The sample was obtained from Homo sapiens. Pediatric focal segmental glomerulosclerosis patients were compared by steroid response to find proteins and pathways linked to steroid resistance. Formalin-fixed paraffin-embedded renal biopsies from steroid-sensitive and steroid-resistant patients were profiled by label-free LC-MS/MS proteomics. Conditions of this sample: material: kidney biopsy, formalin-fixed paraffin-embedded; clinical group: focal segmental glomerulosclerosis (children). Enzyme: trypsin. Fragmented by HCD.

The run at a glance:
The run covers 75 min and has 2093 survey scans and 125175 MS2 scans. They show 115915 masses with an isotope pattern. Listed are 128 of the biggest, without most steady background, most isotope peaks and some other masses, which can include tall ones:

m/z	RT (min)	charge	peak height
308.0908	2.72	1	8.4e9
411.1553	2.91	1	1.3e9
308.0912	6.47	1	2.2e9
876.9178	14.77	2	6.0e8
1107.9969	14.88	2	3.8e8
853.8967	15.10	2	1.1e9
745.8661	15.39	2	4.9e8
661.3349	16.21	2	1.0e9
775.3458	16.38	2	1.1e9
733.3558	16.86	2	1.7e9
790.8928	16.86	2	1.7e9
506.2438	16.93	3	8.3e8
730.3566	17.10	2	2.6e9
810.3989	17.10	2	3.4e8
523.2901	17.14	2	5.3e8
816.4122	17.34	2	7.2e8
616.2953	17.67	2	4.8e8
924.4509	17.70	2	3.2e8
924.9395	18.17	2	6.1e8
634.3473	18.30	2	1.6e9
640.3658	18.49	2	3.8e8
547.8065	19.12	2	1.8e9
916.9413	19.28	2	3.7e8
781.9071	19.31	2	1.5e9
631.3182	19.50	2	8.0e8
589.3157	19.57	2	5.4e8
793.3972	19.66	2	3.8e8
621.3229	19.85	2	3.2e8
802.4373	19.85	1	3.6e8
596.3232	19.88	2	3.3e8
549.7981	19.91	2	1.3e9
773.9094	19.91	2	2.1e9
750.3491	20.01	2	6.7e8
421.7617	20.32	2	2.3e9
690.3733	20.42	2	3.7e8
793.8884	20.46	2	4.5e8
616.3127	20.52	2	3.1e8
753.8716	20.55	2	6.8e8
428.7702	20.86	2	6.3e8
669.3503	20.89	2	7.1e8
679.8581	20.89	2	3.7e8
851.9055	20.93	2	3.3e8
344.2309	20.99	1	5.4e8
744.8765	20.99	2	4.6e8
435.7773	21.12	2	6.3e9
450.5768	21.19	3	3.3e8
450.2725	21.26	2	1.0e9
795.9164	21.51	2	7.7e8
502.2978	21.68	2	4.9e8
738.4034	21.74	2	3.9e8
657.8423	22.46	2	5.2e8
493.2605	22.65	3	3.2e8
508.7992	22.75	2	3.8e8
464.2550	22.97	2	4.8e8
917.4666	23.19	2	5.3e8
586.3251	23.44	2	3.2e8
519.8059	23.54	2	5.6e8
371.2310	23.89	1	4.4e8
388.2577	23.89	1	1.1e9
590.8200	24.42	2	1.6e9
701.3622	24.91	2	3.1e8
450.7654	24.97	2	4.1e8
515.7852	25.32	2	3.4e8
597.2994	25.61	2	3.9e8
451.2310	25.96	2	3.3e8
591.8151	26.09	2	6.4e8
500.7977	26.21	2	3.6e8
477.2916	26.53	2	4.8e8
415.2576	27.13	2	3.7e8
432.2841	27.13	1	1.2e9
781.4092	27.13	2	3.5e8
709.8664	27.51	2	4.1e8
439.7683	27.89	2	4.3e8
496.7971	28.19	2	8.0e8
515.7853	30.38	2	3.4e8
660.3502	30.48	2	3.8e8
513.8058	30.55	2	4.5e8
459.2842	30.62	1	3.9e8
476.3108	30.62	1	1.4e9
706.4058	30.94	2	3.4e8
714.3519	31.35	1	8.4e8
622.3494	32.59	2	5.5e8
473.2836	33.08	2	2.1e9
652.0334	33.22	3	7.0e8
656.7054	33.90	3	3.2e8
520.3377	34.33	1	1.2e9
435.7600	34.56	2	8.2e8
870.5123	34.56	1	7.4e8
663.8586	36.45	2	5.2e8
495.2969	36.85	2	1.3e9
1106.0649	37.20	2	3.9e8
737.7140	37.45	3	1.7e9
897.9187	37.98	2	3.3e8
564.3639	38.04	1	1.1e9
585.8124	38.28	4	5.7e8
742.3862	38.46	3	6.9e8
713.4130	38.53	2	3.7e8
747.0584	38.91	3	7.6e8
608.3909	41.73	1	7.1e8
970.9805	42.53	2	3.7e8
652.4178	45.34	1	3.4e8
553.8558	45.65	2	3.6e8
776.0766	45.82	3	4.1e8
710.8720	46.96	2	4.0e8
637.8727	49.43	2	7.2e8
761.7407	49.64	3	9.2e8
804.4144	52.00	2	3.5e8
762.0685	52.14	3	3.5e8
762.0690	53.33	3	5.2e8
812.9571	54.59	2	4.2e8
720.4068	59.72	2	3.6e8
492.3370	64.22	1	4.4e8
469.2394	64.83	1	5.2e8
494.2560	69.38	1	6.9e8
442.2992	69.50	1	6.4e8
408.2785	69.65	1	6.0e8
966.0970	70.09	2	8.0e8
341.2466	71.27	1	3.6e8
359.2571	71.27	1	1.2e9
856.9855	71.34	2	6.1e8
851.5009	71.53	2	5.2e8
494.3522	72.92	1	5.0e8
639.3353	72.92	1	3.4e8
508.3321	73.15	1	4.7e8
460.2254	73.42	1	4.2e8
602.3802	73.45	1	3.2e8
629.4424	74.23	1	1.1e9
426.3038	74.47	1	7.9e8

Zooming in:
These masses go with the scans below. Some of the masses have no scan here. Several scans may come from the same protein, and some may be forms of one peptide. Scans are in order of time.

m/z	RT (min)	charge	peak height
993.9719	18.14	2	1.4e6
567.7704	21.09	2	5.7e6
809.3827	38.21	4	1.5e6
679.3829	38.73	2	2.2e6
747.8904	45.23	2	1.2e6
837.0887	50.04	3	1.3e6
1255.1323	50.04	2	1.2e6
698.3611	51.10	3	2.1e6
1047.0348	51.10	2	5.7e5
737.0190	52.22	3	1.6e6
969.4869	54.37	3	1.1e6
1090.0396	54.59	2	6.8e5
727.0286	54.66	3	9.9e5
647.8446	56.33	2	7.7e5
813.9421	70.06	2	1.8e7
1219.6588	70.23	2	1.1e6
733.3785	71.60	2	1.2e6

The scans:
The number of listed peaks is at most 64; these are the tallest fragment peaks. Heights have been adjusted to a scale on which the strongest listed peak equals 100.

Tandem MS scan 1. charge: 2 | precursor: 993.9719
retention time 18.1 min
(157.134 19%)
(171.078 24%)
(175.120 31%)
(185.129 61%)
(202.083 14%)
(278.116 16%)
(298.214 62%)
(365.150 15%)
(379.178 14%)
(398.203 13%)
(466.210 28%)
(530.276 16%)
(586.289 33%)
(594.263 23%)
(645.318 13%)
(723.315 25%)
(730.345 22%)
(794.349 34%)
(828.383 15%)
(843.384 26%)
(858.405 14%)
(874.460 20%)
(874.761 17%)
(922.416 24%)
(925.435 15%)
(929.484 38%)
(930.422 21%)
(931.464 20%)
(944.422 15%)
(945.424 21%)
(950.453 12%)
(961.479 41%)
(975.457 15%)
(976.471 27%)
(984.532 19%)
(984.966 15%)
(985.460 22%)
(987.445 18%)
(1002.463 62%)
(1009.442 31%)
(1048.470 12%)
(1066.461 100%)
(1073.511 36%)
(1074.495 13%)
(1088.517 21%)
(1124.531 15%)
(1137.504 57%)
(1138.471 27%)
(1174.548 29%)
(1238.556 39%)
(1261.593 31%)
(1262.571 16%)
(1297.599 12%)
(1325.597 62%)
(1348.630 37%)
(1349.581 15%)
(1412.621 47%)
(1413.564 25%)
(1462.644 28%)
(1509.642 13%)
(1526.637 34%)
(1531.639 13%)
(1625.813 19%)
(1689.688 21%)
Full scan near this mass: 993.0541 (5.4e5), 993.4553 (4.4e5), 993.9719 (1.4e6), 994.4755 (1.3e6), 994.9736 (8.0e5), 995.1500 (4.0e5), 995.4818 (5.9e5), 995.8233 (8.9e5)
Marked peaks:
  157.13 a2
  175.12 y1
  185.13 b2
  202.08 int NS
  278.12 int YN
  298.21 b3
  365.15 int YNS
  379.18 y3
  466.21 y4
  594.26 y5
  645.32 b6-NH3
  723.32 y6
  794.35 y7
  858.41 y8-CH4SO
  922.42 y8
  961.48 b10-NH3
  984.97 precursor-H2O++
  985.46 precursor-NH3++
  1002.46 y10-CH4SO
  1009.44 y9
  1048.47 y10-H2O
  1066.46 y10
  1137.50 y11
  1174.55 y12-CH4SO
  1238.56 y12
  1325.60 y13
  1412.62 y14
  1509.64 y15-NH3
  1526.64 y15
Top candidate: ALIYNSSTAGSQAEQSGM(+15.99)R [very strong]

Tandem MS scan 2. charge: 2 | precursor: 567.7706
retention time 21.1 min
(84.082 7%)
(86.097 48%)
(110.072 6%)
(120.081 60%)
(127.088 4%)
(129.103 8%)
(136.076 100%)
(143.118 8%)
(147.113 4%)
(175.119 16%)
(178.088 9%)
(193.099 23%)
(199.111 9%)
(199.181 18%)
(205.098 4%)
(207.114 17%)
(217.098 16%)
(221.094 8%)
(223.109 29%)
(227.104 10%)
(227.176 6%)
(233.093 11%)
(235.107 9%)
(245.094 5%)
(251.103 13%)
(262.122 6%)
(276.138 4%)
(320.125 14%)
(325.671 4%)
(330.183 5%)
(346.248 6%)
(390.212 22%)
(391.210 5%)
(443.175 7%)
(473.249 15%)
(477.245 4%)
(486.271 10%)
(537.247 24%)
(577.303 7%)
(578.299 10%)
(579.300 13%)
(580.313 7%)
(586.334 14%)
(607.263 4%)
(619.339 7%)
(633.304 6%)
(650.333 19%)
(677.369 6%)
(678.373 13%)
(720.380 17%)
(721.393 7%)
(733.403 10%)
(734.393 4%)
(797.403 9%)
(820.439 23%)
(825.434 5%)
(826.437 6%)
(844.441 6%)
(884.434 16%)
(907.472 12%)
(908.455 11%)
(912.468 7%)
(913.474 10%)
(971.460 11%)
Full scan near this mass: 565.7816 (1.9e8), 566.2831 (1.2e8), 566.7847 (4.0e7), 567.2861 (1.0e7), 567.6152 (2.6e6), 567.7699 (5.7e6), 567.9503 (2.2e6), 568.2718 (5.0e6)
Marked peaks:
  86.10 immonium L/I
  120.08 immonium F
  136.08 immonium Y
  175.12 y1
  207.11 int SF-CO
  217.10 int SF-H2O
  223.11 a2
  233.09 b2-H2O
  235.11 int SF
  251.10 b2
  320.13 b3-H2O
  325.67 y6++
  390.21 y4
  473.25 y5-CH4SO
  537.25 y5
  586.33 y6-CH4SO
  633.30 y6-NH3
  650.33 y6
  733.40 y7-CH4SO
  797.40 y7
  820.44 y8-CH4SO
  884.43 y8
  907.47 y9-CH4SO
  971.46 y9
Top candidate: YSSFLM(+15.99)GASR [very strong]

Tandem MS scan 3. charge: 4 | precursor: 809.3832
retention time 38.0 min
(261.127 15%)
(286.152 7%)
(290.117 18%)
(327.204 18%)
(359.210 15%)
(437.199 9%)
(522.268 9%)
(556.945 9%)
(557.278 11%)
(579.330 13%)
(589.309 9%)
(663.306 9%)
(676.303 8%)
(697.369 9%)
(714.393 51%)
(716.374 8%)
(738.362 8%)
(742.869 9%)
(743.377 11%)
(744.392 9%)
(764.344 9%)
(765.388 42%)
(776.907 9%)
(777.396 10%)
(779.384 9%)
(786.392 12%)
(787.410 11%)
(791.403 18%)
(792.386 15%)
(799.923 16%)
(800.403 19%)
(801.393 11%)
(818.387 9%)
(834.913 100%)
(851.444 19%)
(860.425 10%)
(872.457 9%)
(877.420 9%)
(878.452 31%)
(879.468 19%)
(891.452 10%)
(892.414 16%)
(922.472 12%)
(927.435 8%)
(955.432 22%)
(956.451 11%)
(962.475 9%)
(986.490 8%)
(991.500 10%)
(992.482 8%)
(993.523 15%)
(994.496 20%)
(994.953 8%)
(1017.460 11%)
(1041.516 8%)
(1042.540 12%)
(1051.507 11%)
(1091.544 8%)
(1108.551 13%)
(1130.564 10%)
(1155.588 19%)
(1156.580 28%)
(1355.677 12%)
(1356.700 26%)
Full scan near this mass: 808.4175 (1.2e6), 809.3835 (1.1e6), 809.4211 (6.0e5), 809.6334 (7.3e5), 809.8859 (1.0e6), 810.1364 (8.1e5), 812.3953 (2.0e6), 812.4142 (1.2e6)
Marked peaks:
  286.15 y2-NH3
  290.12 b3
  556.95 y15+++
  557.28 y15+++ 13C
  697.37 y6-NH3
  714.39 y6
  742.87 y13++
  743.38 y13++ 13C
  786.39 y14++
  834.91 y15++
  851.44 y7
  877.42 b8
  891.45 y16++
  993.52 y9
  1091.54 y10-NH3
  1108.55 y10
Top candidate: AAM(+15.99)FPETLDEGM(+15.99)QIPSTQFDAAHPTNVQR [strong]

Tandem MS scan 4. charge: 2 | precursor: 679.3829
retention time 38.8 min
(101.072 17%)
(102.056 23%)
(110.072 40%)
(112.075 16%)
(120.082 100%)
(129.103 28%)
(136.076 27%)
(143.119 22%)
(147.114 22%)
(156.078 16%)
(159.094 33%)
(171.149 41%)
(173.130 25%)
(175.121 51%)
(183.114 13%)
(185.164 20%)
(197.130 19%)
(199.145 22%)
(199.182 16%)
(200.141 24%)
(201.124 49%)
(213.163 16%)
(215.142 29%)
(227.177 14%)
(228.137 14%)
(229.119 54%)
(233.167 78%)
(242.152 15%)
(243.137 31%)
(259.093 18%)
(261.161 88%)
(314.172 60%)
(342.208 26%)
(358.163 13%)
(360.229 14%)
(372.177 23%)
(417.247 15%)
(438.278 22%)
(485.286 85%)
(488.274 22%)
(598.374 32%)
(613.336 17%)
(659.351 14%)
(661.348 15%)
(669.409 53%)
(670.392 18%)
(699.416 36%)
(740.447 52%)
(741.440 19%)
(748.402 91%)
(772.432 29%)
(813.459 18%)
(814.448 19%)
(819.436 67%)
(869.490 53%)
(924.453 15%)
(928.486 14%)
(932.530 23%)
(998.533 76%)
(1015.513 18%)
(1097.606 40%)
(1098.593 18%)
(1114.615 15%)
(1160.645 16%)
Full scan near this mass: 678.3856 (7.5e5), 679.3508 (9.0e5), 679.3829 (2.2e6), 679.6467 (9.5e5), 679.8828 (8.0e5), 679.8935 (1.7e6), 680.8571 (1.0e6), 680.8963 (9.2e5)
Marked peaks:
  102.06 immonium E
  120.08 immonium F
  175.12 y1
  233.17 a2
  261.16 b2
  358.16 int VEE
  360.23 b3
  485.29 y5
  598.37 y6
  669.41 y7
  740.45 y8
  869.49 y9
  998.53 y10
  1097.61 y11
Top candidate: FLVEEAALPAAAR [very strong]

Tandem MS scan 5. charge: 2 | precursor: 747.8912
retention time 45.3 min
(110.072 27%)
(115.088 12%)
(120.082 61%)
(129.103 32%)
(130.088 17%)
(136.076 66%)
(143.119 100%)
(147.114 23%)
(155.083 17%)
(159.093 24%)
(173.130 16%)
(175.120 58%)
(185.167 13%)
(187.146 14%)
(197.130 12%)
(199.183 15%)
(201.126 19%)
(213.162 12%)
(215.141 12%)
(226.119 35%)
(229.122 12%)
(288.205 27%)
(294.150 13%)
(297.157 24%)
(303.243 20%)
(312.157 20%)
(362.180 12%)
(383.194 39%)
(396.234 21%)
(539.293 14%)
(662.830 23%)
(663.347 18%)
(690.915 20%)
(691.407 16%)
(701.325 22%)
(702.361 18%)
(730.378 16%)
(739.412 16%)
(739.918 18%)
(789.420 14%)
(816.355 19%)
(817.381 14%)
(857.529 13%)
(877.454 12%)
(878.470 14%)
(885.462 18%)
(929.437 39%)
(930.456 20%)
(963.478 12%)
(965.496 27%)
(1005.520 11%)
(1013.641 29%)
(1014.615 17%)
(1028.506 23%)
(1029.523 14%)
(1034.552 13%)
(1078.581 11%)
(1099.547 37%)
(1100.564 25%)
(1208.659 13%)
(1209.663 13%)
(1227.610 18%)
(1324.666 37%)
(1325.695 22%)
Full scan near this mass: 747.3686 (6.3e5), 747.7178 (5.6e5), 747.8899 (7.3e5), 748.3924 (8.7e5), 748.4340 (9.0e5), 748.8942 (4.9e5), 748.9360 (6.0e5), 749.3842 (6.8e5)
Marked peaks:
  120.08 immonium F
  136.08 immonium Y
  143.12 a1
  175.12 y1
  297.16 int PQA
  662.83 y11++
  701.33 y5
  816.36 y6
  929.44 y7
  1028.51 y8
  1099.55 y9
  1227.61 y10
  1324.67 y11
Top candidate: (+57.02)-IPQAVIDEFYSR [strong]

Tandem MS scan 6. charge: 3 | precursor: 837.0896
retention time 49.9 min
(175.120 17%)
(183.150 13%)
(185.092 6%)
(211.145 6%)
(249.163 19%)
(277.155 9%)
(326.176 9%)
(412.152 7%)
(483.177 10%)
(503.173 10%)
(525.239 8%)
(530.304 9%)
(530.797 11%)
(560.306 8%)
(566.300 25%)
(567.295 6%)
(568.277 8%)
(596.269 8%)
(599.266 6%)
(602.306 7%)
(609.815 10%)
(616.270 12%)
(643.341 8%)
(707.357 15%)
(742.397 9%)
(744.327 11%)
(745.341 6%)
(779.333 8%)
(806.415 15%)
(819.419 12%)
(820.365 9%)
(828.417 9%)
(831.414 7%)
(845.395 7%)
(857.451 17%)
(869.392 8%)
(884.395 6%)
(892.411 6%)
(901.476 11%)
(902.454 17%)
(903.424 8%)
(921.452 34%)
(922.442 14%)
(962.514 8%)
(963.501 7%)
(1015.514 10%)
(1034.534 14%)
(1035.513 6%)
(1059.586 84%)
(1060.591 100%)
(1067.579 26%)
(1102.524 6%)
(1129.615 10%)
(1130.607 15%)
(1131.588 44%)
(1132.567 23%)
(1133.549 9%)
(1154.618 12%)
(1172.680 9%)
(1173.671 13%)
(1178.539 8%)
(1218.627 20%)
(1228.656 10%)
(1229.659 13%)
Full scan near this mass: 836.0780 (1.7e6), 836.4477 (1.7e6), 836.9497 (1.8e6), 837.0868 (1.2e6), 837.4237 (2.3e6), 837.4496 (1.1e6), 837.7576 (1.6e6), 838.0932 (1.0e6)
Marked peaks:
  175.12 y1
  249.16 a2
  277.16 b2
  326.18 int PID
  560.31 y5
  566.30 y10++
  609.82 y11++
  616.27 int PEEM(+15.99)I
  707.36 y6
  744.33 int PEEM(+15.99)IQ
  779.33 b6
  806.42 y7
  828.42 b7-CH4SO
  831.41 precursor-NH3+++
  857.45 y16-NH3++
  892.41 b7
  903.42 y8-H2O
  921.45 y8
  1034.53 y9
  1131.59 y10
  1154.62 y11-CH4SO
  1178.54 b10
  1218.63 y11
Top candidate: IYPEEM(+15.99)IQTGISPIDVM(+15.99)NSIAR [very strong]

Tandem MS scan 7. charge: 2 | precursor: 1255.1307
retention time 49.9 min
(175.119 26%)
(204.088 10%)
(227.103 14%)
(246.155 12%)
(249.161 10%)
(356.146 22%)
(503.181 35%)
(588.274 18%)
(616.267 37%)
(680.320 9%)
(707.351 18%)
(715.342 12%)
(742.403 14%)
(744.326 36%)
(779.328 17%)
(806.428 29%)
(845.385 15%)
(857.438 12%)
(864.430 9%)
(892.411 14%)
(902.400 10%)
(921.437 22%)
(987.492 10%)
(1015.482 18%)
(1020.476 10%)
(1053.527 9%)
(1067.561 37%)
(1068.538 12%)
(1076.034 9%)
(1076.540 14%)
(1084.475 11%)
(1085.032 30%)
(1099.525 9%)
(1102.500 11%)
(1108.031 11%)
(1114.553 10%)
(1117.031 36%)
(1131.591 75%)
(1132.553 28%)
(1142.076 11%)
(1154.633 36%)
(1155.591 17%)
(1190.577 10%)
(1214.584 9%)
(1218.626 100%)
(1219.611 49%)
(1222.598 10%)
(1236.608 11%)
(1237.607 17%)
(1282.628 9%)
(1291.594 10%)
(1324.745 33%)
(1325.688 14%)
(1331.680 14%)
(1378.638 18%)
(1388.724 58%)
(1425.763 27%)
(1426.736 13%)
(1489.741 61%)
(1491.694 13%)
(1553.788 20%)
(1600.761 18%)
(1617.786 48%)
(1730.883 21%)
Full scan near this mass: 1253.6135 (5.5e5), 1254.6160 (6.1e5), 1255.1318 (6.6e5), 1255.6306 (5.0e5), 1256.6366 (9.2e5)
Same neutral mass as scan 6, in a different charge state and at about the same time. The peaks in common include that scan's b6, b7, y1, y6, y7, y8, y10 and y11.
Marked peaks:
  175.12 y1
  227.10 int PE
  246.16 y2
  249.16 a2
  356.15 int PEE
  503.18 int PEEM(+15.99)
  616.27 int PEEM(+15.99)I
  707.35 y6
  744.33 int PEEM(+15.99)IQ
  779.33 b6
  806.43 y7
  857.44 y16-NH3++
  892.41 b7
  921.44 y8
  1020.48 b8
  1068.54 y19++
  1108.03 y20-H2O++
  1114.55 y10-NH3
  1117.03 y20++
  1131.59 y10
  1218.63 y11
  1331.68 y12
  1378.64 b12
  1388.72 y13
  1425.76 y14-CH4SO
  1489.74 y14
  1730.88 y16
Top candidate: IYPEEM(+15.99)IQTGISPIDVM(+15.99)NSIAR [very strong]

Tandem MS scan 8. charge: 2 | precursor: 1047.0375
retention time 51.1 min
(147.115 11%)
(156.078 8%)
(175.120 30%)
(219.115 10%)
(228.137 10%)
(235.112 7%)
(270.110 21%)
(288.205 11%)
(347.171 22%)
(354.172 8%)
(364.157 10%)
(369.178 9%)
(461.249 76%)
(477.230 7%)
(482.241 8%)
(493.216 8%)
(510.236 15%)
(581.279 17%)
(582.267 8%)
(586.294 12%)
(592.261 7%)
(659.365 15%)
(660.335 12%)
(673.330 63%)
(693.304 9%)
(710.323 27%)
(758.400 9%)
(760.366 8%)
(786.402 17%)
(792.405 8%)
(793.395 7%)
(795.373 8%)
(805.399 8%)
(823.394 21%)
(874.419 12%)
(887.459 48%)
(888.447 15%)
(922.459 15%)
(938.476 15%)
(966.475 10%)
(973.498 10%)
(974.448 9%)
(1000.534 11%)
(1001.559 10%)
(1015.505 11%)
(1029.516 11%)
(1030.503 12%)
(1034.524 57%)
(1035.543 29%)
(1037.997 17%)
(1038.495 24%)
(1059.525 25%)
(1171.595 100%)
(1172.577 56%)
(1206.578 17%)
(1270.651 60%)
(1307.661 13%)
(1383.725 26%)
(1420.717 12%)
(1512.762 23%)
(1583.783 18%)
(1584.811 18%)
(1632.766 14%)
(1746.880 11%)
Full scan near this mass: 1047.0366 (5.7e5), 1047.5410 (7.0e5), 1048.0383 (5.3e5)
Marked peaks:
  175.12 y1
  219.12 b2
  270.11 int PDG
  347.17 b3
  461.25 y4
  477.23 int YAEI
  482.24 a4
  493.22 b4-NH3
  510.24 b4
  581.28 b5
  586.29 y10++
  673.33 y6
  710.32 b6
  786.40 y7
  792.41 y14++
  805.40 b7-H2O
  823.39 b7
  887.46 y8
  922.46 b8
  973.50 y17++
  1034.52 y9
  1038.50 precursor-NH3++
  1059.53 b9
  1171.60 y10
  1206.58 b10
  1270.65 y11
  1307.66 b11
  1383.73 y12
  1420.72 b12
  1512.76 y13
  1746.88 y15
Top candidate: FAQYAEIVHFTLPDGTQR [very strong]

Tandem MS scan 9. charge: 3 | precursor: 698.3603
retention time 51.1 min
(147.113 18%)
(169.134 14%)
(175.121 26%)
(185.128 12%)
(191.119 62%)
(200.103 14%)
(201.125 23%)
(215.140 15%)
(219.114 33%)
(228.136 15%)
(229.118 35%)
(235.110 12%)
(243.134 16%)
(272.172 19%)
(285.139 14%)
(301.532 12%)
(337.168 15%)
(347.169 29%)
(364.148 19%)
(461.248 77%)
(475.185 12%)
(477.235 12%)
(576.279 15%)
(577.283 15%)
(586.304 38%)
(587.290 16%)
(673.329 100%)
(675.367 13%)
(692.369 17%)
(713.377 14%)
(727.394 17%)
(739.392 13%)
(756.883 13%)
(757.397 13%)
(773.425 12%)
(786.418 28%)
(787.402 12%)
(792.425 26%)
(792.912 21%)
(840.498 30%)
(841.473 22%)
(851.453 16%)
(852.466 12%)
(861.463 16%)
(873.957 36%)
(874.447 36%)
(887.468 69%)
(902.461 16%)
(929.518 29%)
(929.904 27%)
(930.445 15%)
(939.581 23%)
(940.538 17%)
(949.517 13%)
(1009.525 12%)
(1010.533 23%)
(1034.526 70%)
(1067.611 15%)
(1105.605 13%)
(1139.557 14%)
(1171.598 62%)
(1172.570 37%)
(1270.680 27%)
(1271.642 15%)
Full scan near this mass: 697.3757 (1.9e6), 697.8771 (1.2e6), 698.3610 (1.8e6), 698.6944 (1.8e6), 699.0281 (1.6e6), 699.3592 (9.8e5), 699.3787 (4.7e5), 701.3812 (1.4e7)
Same neutral mass as scan 8, at another charge and at about the same time. Shared peaks include that scan's y1, y4, y6, y7, y8, y9, y10 and y10++.
Marked peaks:
  175.12 y1
  191.12 a2
  200.10 int AQ
  215.14 int TL
  219.11 b2
  235.11 int YA
  243.13 int EI
  285.14 int HF
  337.17 y6++
  347.17 b3
  461.25 y4
  477.24 int YAEI
  576.28 y5
  577.28 y10-H2O++
  586.30 y10++
  673.33 y6
  692.37 y12++
  756.88 y13++
  786.42 y7
  792.43 y14++
  873.96 y15++
  887.47 y8
  1034.53 y9
  1171.60 y10
  1270.68 y11
Top candidate: FAQYAEIVHFTLPDGTQR [very strong]

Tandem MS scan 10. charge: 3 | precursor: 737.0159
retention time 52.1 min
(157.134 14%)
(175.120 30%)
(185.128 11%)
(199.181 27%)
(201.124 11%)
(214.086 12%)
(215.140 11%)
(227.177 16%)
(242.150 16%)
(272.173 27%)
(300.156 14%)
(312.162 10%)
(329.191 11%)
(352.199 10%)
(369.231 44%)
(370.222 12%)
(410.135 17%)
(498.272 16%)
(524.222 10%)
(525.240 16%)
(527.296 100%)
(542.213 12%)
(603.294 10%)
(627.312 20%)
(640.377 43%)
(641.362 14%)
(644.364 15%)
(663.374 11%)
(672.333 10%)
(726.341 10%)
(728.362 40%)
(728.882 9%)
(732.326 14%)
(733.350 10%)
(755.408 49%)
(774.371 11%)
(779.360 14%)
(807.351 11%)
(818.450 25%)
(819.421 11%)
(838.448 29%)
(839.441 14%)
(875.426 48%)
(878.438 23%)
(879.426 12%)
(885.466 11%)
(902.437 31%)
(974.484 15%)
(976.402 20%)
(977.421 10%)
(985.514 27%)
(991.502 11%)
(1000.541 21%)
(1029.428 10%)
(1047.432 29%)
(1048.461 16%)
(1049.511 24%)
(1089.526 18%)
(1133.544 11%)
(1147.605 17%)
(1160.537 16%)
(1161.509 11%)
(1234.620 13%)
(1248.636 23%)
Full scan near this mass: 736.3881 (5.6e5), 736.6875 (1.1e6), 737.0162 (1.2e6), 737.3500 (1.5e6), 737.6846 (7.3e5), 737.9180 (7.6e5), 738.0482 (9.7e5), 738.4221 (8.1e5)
Marked peaks:
  175.12 y1
  272.17 y2
  300.16 int DAL
  329.19 y3
  527.30 y5
  542.21 int PAEED
  640.38 y6
  732.33 b7
  755.41 y7
  838.45 y8-CH4SO
  902.44 y8
  976.40 b9
  985.51 y9-CH4SO
  1029.43 b10-H2O
  1047.43 b10
  1049.51 y9
Top candidate: SPYSPAEEDALFM(+15.99)DLPTGPR [very strong]

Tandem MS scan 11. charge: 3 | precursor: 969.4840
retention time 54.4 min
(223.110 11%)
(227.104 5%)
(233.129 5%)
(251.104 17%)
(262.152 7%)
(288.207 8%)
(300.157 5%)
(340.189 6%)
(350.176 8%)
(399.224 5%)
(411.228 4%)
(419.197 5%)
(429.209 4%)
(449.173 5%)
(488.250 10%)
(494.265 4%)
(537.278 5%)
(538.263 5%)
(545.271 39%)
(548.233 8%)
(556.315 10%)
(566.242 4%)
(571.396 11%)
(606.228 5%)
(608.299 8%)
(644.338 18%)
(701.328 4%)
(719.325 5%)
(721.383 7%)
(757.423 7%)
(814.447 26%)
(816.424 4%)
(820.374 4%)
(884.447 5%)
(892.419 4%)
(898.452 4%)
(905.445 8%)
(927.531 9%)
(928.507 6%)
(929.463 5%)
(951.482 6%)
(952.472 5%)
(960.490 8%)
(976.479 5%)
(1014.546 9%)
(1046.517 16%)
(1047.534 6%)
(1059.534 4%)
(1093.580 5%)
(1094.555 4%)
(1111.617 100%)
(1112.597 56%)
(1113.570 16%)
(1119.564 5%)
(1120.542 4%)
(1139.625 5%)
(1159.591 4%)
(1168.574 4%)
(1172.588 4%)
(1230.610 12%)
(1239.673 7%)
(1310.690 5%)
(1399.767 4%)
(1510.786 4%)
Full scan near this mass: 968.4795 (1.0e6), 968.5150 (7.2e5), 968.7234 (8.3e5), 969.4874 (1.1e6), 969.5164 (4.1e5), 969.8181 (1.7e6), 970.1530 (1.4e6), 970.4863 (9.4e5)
Marked peaks:
  223.11 a2
  227.10 int EP
  251.10 b2
  262.15 y2
  340.19 int PEL
  350.18 b3
  411.23 int PELA
  419.20 b4-H2O
  488.25 y4
  545.27 y5
  548.23 b5-H2O
  556.32 y11++
  566.24 b5
  644.34 y6
  757.42 y7
  814.45 y8
  905.45 b8
  927.53 y9
  976.48 b9
  1014.55 y10
  1111.62 y11
  1113.57 y22-H2O++
  1172.59 b11-H2O
  1239.67 y12
  1310.69 y13
Top candidate: SYVSEPELATLSGDM(+15.99)AQPSLGLVGPESR [very strong]

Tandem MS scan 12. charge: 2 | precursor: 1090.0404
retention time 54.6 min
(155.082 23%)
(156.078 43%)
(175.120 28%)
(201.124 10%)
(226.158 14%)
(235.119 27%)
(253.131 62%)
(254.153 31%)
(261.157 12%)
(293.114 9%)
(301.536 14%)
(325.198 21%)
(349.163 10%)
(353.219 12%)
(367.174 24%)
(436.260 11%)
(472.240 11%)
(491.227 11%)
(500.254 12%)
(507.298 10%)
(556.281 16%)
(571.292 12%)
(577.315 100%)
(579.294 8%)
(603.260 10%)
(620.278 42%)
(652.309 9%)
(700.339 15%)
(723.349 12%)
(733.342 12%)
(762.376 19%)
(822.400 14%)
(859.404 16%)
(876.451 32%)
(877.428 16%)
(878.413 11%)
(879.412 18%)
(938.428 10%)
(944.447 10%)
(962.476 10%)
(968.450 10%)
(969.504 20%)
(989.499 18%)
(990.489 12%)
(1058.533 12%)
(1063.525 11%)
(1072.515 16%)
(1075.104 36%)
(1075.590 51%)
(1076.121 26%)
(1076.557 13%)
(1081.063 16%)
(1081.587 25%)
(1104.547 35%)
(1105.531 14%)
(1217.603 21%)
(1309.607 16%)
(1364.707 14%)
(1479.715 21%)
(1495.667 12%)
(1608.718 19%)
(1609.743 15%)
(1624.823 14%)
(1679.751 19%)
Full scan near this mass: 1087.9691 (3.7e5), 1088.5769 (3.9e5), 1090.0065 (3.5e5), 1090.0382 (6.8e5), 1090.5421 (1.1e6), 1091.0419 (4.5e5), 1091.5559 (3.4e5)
Marked peaks:
  155.08 b2
  156.08 y1
  226.16 a3
  235.12 y2-H2O
  253.13 y2
  254.15 b3
  349.16 y3-H2O
  353.22 b4
  367.17 y3
  436.26 b5-CH4SO
  500.25 b5
  571.29 b6
  577.32 y5
  700.34 b7
  762.38 y7
  859.40 y8-NH3
  989.50 y9
  1104.55 y10
  1217.60 y11
  1364.71 y12
  1479.72 y13
Top candidate: GPVVM(+15.99)AEDFLDINGQPINPH [very strong]

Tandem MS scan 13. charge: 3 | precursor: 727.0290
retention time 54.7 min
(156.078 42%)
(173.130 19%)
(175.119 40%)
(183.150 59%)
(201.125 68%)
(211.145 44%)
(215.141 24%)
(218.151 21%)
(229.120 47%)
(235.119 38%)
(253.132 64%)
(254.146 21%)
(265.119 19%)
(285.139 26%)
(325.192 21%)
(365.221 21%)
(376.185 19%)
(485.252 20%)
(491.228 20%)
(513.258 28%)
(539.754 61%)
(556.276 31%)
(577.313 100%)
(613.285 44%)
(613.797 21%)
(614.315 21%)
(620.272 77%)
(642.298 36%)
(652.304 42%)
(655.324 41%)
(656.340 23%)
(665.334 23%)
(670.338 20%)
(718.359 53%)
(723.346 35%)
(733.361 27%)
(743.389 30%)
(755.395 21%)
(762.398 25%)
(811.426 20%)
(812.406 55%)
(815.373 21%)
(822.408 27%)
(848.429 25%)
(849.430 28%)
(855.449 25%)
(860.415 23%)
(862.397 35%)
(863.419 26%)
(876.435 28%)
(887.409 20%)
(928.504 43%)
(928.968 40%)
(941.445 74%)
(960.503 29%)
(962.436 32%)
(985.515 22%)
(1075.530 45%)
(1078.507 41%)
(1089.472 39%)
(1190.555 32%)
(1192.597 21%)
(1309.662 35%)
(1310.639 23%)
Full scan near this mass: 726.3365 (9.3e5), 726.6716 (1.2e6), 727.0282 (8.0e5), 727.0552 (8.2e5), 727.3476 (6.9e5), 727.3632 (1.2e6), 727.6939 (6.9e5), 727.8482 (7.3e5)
The same neutral mass as scan 12, in a different charge state and at about the same time. Recurring here: that scan's b3, y1, y2 and y5.
Marked peaks:
  156.08 y1
  253.13 y2
  254.15 b3
  577.31 y5
  762.40 y7
  815.37 b8
  876.44 y8
  962.44 b9
  1075.53 b10
  1190.56 b11
Top candidate: GPVVM(+15.99)AEDFLDINGQPINPH [strong]

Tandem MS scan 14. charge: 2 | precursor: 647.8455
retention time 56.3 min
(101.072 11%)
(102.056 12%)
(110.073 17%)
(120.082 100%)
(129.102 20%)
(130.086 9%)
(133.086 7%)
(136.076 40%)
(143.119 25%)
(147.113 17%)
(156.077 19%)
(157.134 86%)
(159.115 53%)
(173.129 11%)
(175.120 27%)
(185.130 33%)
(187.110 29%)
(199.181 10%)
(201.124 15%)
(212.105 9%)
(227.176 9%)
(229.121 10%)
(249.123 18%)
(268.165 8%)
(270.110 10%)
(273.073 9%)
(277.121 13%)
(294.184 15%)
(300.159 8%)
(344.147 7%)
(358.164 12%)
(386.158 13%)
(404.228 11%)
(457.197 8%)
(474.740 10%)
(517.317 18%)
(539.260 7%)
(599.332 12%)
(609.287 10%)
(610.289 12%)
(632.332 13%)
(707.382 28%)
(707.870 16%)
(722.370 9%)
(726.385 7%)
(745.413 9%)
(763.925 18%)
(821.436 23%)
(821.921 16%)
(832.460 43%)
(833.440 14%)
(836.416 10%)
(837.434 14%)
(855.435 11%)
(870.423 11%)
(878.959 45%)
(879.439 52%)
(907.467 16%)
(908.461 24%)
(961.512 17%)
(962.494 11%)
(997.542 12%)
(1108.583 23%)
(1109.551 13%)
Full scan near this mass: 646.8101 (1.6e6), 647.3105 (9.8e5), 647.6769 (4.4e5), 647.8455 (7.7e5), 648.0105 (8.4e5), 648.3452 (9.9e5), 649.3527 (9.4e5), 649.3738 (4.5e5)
Marked peaks: no ion series assigned
Top candidate: none found

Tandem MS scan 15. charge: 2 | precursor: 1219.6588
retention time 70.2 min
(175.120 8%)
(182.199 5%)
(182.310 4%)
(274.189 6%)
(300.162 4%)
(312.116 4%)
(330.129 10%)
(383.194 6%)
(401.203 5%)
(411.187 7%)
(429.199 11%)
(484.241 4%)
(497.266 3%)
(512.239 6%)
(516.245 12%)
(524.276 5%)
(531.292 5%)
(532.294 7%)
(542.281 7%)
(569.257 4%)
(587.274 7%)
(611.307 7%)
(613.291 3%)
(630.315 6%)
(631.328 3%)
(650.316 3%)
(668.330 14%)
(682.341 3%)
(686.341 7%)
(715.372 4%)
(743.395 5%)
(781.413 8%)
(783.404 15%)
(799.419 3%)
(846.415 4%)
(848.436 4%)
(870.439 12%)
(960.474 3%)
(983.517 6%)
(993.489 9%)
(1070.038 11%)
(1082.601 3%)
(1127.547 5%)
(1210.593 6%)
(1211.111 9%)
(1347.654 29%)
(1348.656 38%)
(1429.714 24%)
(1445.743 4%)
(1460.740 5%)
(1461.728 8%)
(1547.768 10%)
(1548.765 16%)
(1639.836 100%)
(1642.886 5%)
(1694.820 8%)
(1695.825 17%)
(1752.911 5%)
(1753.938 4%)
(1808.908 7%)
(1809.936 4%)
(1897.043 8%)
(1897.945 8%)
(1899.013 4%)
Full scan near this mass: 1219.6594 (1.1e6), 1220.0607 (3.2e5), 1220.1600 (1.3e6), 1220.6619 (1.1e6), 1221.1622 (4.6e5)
Marked peaks:
  175.12 y1
  312.12 b3-H2O
  330.13 b3
  401.20 a4
  411.19 b4-H2O
  429.20 b4
  516.25 y4
  524.28 b5-H2O
  542.28 b5
  569.26 y5-H2O
  587.27 y5
  668.33 b7-H2O
  686.34 b7
  715.37 y13++
  781.41 b8-H2O
  783.40 y7
  799.42 b8
  870.44 y8
  983.52 y9
  1082.60 y10
  1211.11 precursor-NH3++
  1429.71 y13
  1752.91 b17
  1897.04 y18
Top candidate: EEAVLGSIPLPSYVISPVAPEDR [very strong]

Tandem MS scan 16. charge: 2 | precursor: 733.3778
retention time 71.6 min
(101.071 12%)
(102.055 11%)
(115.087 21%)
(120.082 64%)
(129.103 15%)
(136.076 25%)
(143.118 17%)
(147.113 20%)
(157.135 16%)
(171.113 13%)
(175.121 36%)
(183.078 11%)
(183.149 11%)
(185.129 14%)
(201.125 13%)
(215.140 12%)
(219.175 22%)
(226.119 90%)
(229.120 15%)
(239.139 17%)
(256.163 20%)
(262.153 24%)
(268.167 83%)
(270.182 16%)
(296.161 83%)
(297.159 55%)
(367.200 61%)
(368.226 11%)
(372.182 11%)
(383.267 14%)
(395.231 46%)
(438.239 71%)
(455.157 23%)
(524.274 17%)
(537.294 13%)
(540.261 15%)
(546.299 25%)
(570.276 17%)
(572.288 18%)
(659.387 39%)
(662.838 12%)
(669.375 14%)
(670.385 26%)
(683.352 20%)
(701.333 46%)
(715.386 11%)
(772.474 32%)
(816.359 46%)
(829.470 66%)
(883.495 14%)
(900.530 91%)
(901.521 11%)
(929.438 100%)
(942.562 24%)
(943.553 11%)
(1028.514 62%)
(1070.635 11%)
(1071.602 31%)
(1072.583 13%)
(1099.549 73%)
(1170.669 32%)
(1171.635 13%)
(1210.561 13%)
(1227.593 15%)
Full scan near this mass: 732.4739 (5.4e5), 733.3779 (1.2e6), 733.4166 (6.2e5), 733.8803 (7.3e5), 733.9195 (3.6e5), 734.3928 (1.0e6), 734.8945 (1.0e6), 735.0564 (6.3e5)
Relative to scan 5, the neutral mass is about 29.03 Da lighter. Recurring here: scan 5's y1, y5, y6, y7, y8, y9, y10 and y11++.
Marked peaks:
  101.07 immonium Q
  102.06 immonium E
  120.08 immonium F
  136.08 immonium Y
  175.12 y1
  239.14 b2
  262.15 y2
  297.16 int PQA
  367.20 b3
  438.24 b4
  572.29 y4
  662.84 y11++
  701.33 y5
  816.36 y6
  929.44 y7
  1028.51 y8
  1099.55 y9
  1210.56 y10-NH3
  1227.59 y10
Top candidate: (+27.99)-IPQAVIDEFYSR [strong]

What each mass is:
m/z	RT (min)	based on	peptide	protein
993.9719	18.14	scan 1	ALIYNSSTAGSQAEQSGM(+15.99)R	PLEKHA7
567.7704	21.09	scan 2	YSSFLM(+15.99)GASR	SLC17A3
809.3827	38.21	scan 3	AAM(+15.99)FPETLDEGM(+15.99)QIPSTQFDAAHPTNVQR	CTNNB1
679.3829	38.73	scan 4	FLVEEAALPAAAR	ESPN
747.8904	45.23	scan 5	(+57.02)-IPQAVIDEFYSR	ATP6V1B1
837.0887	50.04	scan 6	IYPEEM(+15.99)IQTGISPIDVM(+15.99)NSIAR	ATP6V1B1
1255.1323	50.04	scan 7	IYPEEM(+15.99)IQTGISPIDVM(+15.99)NSIAR	ATP6V1B1
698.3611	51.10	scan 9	FAQYAEIVHFTLPDGTQR	ATP6V1B1
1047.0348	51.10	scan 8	FAQYAEIVHFTLPDGTQR	ATP6V1B1
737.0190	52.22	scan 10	SPYSPAEEDALFM(+15.99)DLPTGPR	PLEKHA7
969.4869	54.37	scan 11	SYVSEPELATLSGDM(+15.99)AQPSLGLVGPESR	PLEKHA7
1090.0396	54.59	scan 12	GPVVM(+15.99)AEDFLDINGQPINPH	ATP6V1B1
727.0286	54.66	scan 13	GPVVM(+15.99)AEDFLDINGQPINPH	ATP6V1B1
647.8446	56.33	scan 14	unknown	-
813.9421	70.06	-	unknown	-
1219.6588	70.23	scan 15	EEAVLGSIPLPSYVISPVAPEDR	PLEKHA7
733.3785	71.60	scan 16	(+27.99)-IPQAVIDEFYSR	ATP6V1B1

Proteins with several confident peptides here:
- Scans 1, 10, 11 and 15: 4 peptides of Pleckstrin homology domain-containing family A member 7 (PLEKHA7, Q6IQ23). These scans cover residues 202-224, 240-258, 363-382 and 983-1010 of its 1121 residues.
- Scans 5, 6, 7, 8, 9, 12, 13 and 16: 4 peptides of V-type proton ATPase subunit B, kidney isoform (ATP6V1B1, P15313). These scans cover residues 59-76, 136-155, 158-179 and 489-500 of its 513 residues.